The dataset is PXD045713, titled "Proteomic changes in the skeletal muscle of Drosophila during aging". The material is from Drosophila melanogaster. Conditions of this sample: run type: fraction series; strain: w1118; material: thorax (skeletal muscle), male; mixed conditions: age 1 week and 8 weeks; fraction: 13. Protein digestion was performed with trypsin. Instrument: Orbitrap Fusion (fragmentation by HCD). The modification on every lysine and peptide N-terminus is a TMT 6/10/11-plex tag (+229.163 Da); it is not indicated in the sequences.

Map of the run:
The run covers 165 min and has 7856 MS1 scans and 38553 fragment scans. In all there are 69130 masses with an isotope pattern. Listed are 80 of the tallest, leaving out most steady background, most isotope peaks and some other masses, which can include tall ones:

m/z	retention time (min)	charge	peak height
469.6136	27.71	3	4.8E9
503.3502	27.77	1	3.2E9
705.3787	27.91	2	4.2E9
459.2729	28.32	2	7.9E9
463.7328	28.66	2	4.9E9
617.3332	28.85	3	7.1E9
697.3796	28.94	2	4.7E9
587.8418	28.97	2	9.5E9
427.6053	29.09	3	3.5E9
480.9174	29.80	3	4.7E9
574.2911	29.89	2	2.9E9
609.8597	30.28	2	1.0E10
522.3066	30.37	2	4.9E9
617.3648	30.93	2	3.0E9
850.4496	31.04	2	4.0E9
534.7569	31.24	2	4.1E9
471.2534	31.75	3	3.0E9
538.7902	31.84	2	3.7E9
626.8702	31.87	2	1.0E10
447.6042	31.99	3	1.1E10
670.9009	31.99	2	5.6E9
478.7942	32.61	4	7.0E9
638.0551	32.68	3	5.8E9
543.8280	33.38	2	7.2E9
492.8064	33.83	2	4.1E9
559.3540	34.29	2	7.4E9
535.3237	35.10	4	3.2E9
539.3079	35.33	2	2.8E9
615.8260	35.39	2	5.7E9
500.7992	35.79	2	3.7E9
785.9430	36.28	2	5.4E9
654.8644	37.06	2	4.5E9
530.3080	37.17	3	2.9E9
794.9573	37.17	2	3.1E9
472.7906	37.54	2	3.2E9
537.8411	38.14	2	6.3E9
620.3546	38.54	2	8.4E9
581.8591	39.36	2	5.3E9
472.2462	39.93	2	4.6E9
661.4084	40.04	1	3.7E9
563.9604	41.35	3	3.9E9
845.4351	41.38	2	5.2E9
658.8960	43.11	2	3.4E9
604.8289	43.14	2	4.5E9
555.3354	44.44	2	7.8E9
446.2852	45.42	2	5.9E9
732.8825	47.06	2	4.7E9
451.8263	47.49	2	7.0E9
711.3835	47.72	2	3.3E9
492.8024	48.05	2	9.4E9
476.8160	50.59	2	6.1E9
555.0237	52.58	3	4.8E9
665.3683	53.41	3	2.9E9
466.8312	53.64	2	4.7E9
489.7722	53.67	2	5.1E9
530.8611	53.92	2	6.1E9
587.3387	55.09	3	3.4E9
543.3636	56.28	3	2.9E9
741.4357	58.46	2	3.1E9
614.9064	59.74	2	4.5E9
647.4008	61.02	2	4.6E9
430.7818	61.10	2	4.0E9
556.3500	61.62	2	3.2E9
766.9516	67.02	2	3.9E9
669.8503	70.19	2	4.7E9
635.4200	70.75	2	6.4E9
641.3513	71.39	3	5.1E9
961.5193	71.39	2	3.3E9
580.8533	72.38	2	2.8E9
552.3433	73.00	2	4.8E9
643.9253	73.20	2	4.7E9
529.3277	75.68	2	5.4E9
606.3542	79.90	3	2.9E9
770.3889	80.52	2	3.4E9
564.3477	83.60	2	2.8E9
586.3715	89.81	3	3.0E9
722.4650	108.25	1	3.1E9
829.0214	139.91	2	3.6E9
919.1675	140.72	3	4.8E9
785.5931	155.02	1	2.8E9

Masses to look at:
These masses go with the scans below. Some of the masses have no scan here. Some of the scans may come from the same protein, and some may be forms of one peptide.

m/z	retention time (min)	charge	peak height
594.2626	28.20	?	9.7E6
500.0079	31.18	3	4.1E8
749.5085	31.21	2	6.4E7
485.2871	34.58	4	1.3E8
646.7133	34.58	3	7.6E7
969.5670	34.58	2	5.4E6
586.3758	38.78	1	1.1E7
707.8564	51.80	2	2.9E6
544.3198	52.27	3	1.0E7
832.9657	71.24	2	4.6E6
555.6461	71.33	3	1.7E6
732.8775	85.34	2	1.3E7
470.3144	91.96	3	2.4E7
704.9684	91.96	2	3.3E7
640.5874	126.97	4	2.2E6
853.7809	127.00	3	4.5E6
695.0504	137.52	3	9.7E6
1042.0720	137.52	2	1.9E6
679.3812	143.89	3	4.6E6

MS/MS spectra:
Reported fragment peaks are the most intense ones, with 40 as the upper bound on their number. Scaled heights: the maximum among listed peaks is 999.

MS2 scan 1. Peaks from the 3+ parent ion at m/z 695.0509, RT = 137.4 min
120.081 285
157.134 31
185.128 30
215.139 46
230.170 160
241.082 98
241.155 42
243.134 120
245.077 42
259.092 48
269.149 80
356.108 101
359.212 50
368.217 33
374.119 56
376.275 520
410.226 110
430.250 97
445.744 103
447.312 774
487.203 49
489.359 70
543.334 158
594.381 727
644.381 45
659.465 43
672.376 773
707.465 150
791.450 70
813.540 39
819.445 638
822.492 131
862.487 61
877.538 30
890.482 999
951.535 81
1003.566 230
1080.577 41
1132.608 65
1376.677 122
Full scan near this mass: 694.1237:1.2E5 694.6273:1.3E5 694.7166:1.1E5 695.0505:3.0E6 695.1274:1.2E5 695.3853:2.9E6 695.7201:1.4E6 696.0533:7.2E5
Peak assignments: 376.275 y1; 447.312 y2; 594.381 y3; 707.465 y4; 822.492 y5; 951.535 y6; 1080.577 y7; 359.212 b1; 430.250 b2; 543.334 b3; 672.376 b4; 819.445 b5; 890.482 b6; 1003.566 b7; 1132.608 b8; 1376.677 b10; 644.381 a4; 791.450 a5; 862.487 a6; 157.134 internal AL-CO; 185.128 internal AL; 215.139 internal LE-CO; 241.082 internal EE-H2O; 243.134 internal LE; 245.077 internal ED; 259.092 internal EE; 356.108 internal EED-H2O; 374.119 internal EED; 487.203 internal LEED; 120.081 imm F; 230.170 cleaved tag
Candidate: EALEFALEEDLFAK
How sure: 0.99
Protein: Piezo-type mechanosensitive ion channel component (Piezo, M9MSG8)

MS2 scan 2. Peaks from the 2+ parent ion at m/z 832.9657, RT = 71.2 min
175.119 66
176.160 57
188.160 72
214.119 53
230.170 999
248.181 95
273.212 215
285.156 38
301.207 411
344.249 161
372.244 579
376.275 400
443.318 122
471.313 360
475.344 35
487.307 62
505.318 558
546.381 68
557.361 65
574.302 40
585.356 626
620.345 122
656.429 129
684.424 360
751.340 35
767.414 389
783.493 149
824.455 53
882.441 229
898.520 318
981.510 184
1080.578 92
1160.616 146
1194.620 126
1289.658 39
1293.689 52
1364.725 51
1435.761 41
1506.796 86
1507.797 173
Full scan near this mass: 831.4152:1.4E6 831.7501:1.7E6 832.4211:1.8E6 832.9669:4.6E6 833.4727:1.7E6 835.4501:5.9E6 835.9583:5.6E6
Peak assignments: 376.275 y1; 505.318 y2; 620.345 y3; 767.414 y4; 882.441 y5; 981.510 y6; 1080.578 y7; 1194.620 y8; 1293.689 y9; 1364.725 y10; 301.207 b1; 372.244 b2; 471.313 b3; 585.356 b4; 684.424 b5; 783.493 b6; 898.520 b7; 1160.616 b9; 1289.658 b10; 487.307 y2-H2O; 273.212 a1; 344.249 a2; 443.318 a3; 557.361 a4; 656.429 a5; 824.455 precursor-NH3++; 214.119 internal VN; 285.156 internal AVN; 230.170 cleaved tag
Candidate: AAVNVVDFDEK
How sure: 0.99
Protein: Supernumerary limbs, isoform B (slmb, A0A0B4KHK1)

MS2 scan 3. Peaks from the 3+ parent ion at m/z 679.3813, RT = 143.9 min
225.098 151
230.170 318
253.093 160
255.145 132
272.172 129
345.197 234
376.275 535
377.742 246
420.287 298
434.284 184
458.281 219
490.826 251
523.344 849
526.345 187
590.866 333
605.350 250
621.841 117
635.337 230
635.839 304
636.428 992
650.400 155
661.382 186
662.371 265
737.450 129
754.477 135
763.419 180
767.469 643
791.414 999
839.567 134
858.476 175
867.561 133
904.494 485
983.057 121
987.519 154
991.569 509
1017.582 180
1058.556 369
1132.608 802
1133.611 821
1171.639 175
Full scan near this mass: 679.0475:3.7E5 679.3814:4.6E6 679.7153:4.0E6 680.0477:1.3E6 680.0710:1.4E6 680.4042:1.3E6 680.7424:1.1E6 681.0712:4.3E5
Peak assignments: 376.275 y1; 523.344 y2; 636.428 y3; 767.469 y4; 345.197 b1; 458.281 b2; 605.350 b3; 662.371 b4; 791.414 b5; 904.494 b6; 1017.582 b7; 1132.608 b8; 635.337 b9++; 763.419 a5; 225.098 internal DH-CO; 253.093 internal DH; 230.170 cleaved tag; 635.839 b9++ isotope; 1133.611 b8 isotope
Candidate: DLFGELLDHMLFK
How sure: 0.99
Protein: SD06570p (CG14523, A8WHM2)

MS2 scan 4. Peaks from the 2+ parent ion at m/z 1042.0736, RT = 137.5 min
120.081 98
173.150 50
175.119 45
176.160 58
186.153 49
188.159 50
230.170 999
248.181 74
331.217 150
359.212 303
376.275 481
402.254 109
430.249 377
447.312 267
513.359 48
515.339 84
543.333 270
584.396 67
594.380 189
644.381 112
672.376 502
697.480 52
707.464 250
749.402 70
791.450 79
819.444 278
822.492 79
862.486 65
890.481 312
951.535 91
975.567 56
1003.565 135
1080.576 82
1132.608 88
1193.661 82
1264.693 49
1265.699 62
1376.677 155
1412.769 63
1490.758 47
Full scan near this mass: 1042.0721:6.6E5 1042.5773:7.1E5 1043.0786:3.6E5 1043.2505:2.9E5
Same neutral mass as scan 1, at another charge and at about the same time. Shared peaks include that scan's b10, y1, y2, y3, y4, y5, y6 and y7.
Peak assignments: 376.275 y1; 447.312 y2; 594.380 y3; 707.464 y4; 822.492 y5; 951.535 y6; 1080.576 y7; 1193.661 y8; 1264.693 y9; 359.212 b1; 430.249 b2; 543.333 b3; 672.376 b4; 819.444 b5; 890.481 b6; 1003.565 b7; 1132.608 b8; 1376.677 b10; 331.217 a1; 402.254 a2; 515.339 a3; 644.381 a4; 791.450 a5; 862.486 a6; 975.567 a7; 120.081 imm F; 230.170 cleaved tag; 1265.699 y9 isotope
Candidate: EALEFALEEDLFAK
How sure: 0.99
Protein: Piezo-type mechanosensitive ion channel component (Piezo, M9MSG8)

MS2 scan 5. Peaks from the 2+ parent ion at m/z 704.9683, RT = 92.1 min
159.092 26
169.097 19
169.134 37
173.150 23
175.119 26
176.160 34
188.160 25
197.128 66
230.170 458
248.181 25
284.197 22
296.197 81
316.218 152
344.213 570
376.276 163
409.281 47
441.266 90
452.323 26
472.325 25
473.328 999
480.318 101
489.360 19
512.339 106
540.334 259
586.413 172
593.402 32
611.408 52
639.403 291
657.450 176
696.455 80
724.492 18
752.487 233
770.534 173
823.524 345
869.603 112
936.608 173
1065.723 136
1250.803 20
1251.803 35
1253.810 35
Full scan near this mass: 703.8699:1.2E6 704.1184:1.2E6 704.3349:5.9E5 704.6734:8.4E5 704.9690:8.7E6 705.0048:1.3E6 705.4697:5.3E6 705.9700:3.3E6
Peak assignments: 376.276 y1; 473.328 y2; 586.413 y3; 657.450 y4; 770.534 y5; 869.603 y6; 1065.723 y8; 344.213 b1; 441.266 b2; 540.334 b3; 639.403 b4; 752.487 b5; 823.524 b6; 936.608 b7; 316.218 a1; 512.339 a3; 611.408 a4; 724.492 a5; 696.455 precursor-NH3++; 169.134 internal PV-CO; 197.128 internal PV; 284.197 internal VLA; 296.197 internal PVV; 409.281 internal PVVL; 480.318 internal PVVLA; 593.402 internal PVVLAL; 230.170 cleaved tag
Candidate: NPVVLALPK
How sure: 0.99
Protein: Delta-aminolevulinic acid dehydratase (Pbgs, Q9VTV9)

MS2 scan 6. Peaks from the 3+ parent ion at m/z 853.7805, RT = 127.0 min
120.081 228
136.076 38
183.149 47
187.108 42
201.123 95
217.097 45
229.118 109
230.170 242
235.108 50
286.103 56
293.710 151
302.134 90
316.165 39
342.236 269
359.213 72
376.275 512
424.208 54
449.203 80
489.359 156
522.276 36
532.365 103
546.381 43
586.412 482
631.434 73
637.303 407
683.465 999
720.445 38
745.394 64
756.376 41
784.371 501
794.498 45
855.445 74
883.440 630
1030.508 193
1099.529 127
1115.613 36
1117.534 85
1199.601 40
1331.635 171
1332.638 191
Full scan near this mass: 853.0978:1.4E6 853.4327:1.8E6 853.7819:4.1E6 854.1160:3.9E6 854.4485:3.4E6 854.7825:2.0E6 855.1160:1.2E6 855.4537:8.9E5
Peak assignments: 376.275 y1; 489.359 y2; 586.412 y3; 293.710 y3++; 683.465 y4; 342.236 y4++; 1115.613 y8; 359.213 b1; 522.276 b2; 637.303 b3; 784.371 b4; 883.440 b5; 1030.508 b6; 1117.534 b7; 1331.635 b9; 794.498 y5-H2O; 1099.529 b7-H2O; 756.376 a4; 855.445 a5; 187.108 internal SV; 201.123 internal IS; 217.097 internal FS-H2O; 229.118 internal DI; 235.108 internal FS; 302.134 internal SVD; 449.203 internal FSVD; 120.081 imm F; 136.076 imm Y; 230.170 cleaved tag; 1332.638 b9 isotope
Candidate: EYDFVFSVDISDTEPPIK
How sure: 0.99
Protein: Phospholipase A2 activating protein homolog (Plap, Q9GUB1)

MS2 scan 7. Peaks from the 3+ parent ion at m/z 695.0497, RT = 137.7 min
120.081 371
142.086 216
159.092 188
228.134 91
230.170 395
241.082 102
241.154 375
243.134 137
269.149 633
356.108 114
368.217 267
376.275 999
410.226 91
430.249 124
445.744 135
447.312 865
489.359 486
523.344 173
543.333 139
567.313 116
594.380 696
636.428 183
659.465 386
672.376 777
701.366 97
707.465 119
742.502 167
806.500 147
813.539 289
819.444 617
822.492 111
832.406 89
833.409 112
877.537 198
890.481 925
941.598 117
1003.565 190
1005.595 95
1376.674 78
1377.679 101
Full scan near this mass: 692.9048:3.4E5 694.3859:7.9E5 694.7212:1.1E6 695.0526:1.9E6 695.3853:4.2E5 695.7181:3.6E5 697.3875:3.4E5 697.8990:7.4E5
Same precursor as scan 1 and at about the same time. Recurring here: scan 1's b6, b7, b10, y1, y2, y3, y4 and y5.
Peak assignments: 376.275 y1; 447.312 y2; 594.380 y3; 707.465 y4; 822.492 y5; 430.249 b2; 543.333 b3; 672.376 b4; 819.444 b5; 890.481 b6; 1003.565 b7; 1376.674 b10; 243.134 internal LE; 120.081 imm F; 230.170 cleaved tag; 1377.679 b10 isotope
Candidate: EALEFALEEDLFAK
How sure: 0.99
Protein: Piezo-type mechanosensitive ion channel component (Piezo, M9MSG8)

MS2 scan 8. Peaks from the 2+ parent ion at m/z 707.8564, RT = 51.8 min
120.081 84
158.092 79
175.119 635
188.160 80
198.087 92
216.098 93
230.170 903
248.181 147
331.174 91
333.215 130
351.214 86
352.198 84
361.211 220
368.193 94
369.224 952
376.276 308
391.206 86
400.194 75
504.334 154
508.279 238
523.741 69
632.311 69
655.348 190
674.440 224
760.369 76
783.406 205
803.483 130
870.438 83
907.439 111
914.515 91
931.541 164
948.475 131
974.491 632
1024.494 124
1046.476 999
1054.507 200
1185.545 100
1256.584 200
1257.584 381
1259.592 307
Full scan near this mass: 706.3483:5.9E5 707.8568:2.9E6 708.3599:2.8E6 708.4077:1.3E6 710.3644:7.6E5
Peak assignments: 175.119 y1; 632.311 y5; 760.369 y6; 907.439 y7; 1054.507 y8; 361.211 b1; 508.279 b2; 655.348 b3; 783.406 b4; 870.438 b5; 158.092 y1-NH3; 400.194 y3-NH3; 333.215 a1; 120.081 imm F; 230.170 cleaved tag
Candidate: MFFQSQNQR
How sure: 0.99
Protein: Nuclear pore complex protein Nup154 (Nup154, Q9V463)

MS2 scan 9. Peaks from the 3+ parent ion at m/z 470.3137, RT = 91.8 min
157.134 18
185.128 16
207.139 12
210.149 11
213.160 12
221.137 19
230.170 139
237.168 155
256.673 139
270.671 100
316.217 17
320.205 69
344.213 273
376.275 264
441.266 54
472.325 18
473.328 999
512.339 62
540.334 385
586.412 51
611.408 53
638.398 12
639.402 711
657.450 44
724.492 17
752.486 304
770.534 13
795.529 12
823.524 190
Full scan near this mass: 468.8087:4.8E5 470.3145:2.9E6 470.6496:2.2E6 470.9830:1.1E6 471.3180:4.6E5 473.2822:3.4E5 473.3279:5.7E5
Same neutral mass as scan 5, at another charge and at about the same time. The peaks in common include that scan's b4, b5, b6, y1, y2, y3, y4 and y5.
Peak assignments: 376.275 y1; 473.328 y2; 237.168 y2++; 586.412 y3; 657.450 y4; 770.534 y5; 344.213 b1; 441.266 b2; 540.334 b3; 639.402 b4; 752.486 b5; 823.524 b6; 316.217 a1; 512.339 a3; 611.408 a4; 724.492 a5; 795.529 a6; 157.134 internal LA-CO; 185.128 internal LA; 213.160 internal VL; 230.170 cleaved tag
Candidate: NPVVLALPK
How sure: 0.99
Protein: Delta-aminolevulinic acid dehydratase (Pbgs, Q9VTV9)

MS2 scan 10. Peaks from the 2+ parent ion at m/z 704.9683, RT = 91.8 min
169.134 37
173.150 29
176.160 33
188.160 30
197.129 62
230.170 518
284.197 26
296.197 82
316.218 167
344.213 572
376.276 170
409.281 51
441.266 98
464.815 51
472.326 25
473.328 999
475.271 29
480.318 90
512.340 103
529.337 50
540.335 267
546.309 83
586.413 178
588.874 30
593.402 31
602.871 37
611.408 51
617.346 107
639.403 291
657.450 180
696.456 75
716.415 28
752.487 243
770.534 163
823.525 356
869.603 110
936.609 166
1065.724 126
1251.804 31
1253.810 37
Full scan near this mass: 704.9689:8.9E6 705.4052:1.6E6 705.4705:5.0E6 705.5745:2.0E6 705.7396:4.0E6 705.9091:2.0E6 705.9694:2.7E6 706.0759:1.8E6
Same precursor as scan 5 and at about the same time. The peaks in common include that scan's b7, y1, y2, y3, y4, y5, y6 and y8.
Peak assignments: 376.276 y1; 473.328 y2; 586.413 y3; 657.450 y4; 770.534 y5; 869.603 y6; 1065.724 y8; 344.213 b1; 441.266 b2; 540.335 b3; 639.403 b4; 752.487 b5; 823.525 b6; 936.609 b7; 316.218 a1; 512.340 a3; 611.408 a4; 696.456 precursor-NH3++; 169.134 internal PV-CO; 197.129 internal PV; 284.197 internal VLA; 296.197 internal PVV; 409.281 internal PVVL; 480.318 internal PVVLA; 593.402 internal PVVLAL; 230.170 cleaved tag
Candidate: NPVVLALPK
How sure: 0.99
Protein: Delta-aminolevulinic acid dehydratase (Pbgs, Q9VTV9)

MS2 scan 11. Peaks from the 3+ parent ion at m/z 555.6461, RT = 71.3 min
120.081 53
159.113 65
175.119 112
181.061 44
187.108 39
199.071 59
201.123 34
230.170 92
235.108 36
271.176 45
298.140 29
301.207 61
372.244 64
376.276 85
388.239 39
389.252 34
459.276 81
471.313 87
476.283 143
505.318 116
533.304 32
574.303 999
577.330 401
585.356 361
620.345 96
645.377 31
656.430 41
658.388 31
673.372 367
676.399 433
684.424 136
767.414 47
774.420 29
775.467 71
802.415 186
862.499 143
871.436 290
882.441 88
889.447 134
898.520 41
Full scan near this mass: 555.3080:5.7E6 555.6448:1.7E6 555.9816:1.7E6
The same neutral mass as scan 2, in a different charge state and at about the same time. Shared peaks include that scan's b4, b5, b7, y1, y2, y3, y4 and y5.
Peak assignments: 376.276 y1; 505.318 y2; 620.345 y3; 767.414 y4; 882.441 y5; 301.207 b1; 372.244 b2; 471.313 b3; 585.356 b4; 684.424 b5; 898.520 b7; 656.430 a5; 120.081 imm F; 230.170 cleaved tag
Candidate: AAVNVVDFDEK
How sure: 0.99
Protein: Supernumerary limbs, isoform B (slmb, A0A0B4KHK1)

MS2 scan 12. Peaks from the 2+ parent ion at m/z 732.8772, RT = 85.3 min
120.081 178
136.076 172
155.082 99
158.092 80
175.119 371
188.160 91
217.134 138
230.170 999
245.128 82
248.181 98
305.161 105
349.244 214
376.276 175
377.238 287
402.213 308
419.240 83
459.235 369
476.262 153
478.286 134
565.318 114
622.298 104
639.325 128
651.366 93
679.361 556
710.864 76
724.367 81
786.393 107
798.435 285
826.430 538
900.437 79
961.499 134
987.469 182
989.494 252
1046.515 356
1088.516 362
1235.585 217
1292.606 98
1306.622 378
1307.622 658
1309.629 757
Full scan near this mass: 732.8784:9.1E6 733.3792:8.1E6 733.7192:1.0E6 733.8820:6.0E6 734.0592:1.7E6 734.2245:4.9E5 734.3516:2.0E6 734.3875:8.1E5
Peak assignments: 175.119 y1; 419.240 y3; 476.262 y4; 639.325 y5; 786.393 y6; 900.437 y7; 987.469 y8; 1088.516 y9; 377.238 b1; 478.286 b2; 565.318 b3; 679.361 b4; 826.430 b5; 989.494 b6; 1046.515 b7; 158.092 y1-NH3; 305.161 y2-NH3; 402.213 y3-NH3; 459.235 y4-NH3; 622.298 y5-NH3; 349.244 a1; 651.366 a4; 798.435 a5; 961.499 a6; 724.367 precursor-NH3++; 155.082 internal GP; 217.134 internal PF-CO; 245.128 internal PF; 120.081 imm F; 136.076 imm Y; 230.170 cleaved tag
Candidate: FTSNFYGPFR
How sure: 0.99
Protein: Delta-aminolevulinic acid dehydratase (Pbgs, Q9VTV9)

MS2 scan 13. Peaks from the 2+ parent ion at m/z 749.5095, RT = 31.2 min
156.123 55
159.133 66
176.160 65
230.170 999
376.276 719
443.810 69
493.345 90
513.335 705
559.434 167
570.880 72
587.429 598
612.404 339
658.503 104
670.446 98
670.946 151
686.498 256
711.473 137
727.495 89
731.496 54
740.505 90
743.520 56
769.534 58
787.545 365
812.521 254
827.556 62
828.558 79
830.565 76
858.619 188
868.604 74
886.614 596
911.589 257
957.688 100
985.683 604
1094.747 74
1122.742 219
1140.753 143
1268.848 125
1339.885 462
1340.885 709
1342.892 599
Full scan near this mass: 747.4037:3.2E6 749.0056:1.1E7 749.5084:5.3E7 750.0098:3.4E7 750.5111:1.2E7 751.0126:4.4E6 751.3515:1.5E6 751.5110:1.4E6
Peak assignments: 376.276 y1; 513.335 y2; 612.404 y3; 711.473 y4; 812.521 y5; 911.589 y6; 587.429 b1; 686.498 b2; 787.545 b3; 886.614 b4; 443.810 b4++; 985.683 b5; 493.345 b5++; 1122.742 b6; 769.534 b3-H2O; 868.604 b4-H2O; 559.434 a1; 658.503 a2; 858.619 a4; 957.688 a5; 1094.747 a6; 740.505 precursor-H2O++; 230.170 cleaved tag
Candidate: KVTVVHK
How sure: 0.99
Protein: Probable isocitrate dehydrogenase [NAD] subunit alpha, mitochondrial (Idh3a, Q9VWH4)

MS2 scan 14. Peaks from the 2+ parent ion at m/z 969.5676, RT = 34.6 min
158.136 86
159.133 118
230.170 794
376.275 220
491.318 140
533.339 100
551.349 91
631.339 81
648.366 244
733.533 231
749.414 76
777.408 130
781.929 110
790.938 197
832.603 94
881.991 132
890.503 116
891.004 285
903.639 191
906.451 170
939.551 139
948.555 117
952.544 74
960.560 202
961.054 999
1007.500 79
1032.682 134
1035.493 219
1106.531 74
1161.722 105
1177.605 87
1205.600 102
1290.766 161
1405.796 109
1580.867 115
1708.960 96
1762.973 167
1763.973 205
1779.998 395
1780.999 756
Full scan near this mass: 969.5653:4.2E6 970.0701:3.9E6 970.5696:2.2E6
Peak assignments: 376.275 y1; 733.533 y2; 832.603 y3; 903.639 y4; 1032.682 y5; 1161.722 y6; 1290.766 y7; 1405.796 y8; 533.339 b2; 648.366 b3; 777.408 b4; 906.451 b5; 1035.493 b6; 1106.531 b7; 1205.600 b8; 781.929 b9++; 631.339 b3-NH3; 749.414 a4; 1007.500 a6; 1177.605 a8; 960.560 precursor-H2O++; 961.054 precursor-NH3++; 230.170 cleaved tag
Candidate: FRDEEEAVKK
How sure: 0.99
Protein: Succinate-semialdehyde dehydrogenase (Ssadh, Q9VBP6)

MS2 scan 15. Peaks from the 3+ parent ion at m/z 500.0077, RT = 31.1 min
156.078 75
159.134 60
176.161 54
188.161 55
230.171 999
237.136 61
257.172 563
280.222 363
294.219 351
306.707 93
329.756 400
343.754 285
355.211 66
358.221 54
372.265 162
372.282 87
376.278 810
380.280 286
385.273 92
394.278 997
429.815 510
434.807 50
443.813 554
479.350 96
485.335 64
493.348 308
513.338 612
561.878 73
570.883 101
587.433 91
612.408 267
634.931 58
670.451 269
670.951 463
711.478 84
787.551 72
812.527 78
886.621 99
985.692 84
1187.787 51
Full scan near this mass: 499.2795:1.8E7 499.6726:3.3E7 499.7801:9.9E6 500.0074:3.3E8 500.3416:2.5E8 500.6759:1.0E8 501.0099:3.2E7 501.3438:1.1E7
The same neutral mass as scan 13, at another charge and at about the same time. Recurring here: scan 13's b4++, b5, b5++, y1, y2, y3, y4 and y5.
Peak assignments: 376.278 y1; 513.338 y2; 257.172 y2++; 612.408 y3; 306.707 y3++; 711.478 y4; 812.527 y5; 587.433 b1; 294.219 b1++; 343.754 b2++; 787.551 b3; 394.278 b3++; 886.621 b4; 443.813 b4++; 985.692 b5; 493.348 b5++; 561.878 b6++; 385.273 b3-H2O++; 434.807 b4-H2O++; 237.136 internal VH; 230.171 cleaved tag
Candidate: KVTVVHK
How sure: 0.99
Protein: Probable isocitrate dehydrogenase [NAD] subunit alpha, mitochondrial (Idh3a, Q9VWH4)

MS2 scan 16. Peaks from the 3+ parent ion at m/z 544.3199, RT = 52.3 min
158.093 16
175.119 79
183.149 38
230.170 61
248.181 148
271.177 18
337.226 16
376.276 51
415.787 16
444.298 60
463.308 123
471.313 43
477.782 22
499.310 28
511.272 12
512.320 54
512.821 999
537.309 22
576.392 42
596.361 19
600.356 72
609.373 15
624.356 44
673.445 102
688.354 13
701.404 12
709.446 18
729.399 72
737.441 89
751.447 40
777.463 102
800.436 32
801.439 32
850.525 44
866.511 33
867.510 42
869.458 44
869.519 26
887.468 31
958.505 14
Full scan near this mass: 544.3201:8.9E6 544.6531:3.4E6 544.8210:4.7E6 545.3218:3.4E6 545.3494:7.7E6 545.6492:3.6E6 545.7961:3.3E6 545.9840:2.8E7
Peak assignments: 376.276 y1; 463.308 y2; 576.392 y3; 673.445 y4; 337.226 y4++; 471.313 b3; 600.356 b4; 729.399 b5; 800.436 b6; 887.468 b7; 958.505 b8; 869.458 b7-H2O; 701.404 a5; 230.170 cleaved tag; 801.439 b6 isotope
Candidate: AGLEEASAPISK
How sure: 0.99
Protein: rRNA biogenesis protein RRP5 (Rrp5, Q9VC94)

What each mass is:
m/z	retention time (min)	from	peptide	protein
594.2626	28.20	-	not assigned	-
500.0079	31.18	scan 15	KVTVVHK	Idh3a
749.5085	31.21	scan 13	KVTVVHK	Idh3a
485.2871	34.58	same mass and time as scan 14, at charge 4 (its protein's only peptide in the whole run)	FRDEEEAVKK	Ssadh (rests on one peptide)
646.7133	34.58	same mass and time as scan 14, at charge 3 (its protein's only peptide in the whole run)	FRDEEEAVKK	Ssadh (rests on one peptide)
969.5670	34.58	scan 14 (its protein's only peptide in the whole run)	FRDEEEAVKK	Ssadh (rests on one peptide)
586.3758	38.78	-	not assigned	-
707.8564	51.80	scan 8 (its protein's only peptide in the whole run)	MFFQSQNQR	Nup154 (rests on one peptide)
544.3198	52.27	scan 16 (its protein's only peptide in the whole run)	AGLEEASAPISK	Rrp5 (rests on one peptide)
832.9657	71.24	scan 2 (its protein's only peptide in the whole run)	AAVNVVDFDEK	slmb (rests on one peptide)
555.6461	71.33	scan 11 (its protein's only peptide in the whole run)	AAVNVVDFDEK	slmb (rests on one peptide)
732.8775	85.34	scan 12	FTSNFYGPFR	Pbgs
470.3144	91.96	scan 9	NPVVLALPK	Pbgs
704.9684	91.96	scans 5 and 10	NPVVLALPK	Pbgs
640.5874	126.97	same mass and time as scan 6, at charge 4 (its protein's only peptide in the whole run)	EYDFVFSVDISDTEPPIK	Plap (rests on one peptide)
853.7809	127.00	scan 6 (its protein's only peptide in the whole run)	EYDFVFSVDISDTEPPIK	Plap (rests on one peptide)
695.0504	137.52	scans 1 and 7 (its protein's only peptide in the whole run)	EALEFALEEDLFAK	Piezo (rests on one peptide)
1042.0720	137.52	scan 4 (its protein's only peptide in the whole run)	EALEFALEEDLFAK	Piezo (rests on one peptide)
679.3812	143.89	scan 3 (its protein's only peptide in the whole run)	DLFGELLDHMLFK	SD06570p (A8WHM2) (rests on one peptide)

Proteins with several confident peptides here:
- Scans 5, 9, 10 and 12: 2 peptides of Delta-aminolevulinic acid dehydratase (Pbgs, Q9VTV9). These scans cover residues 97-105 and 196-205 of its 327 residues.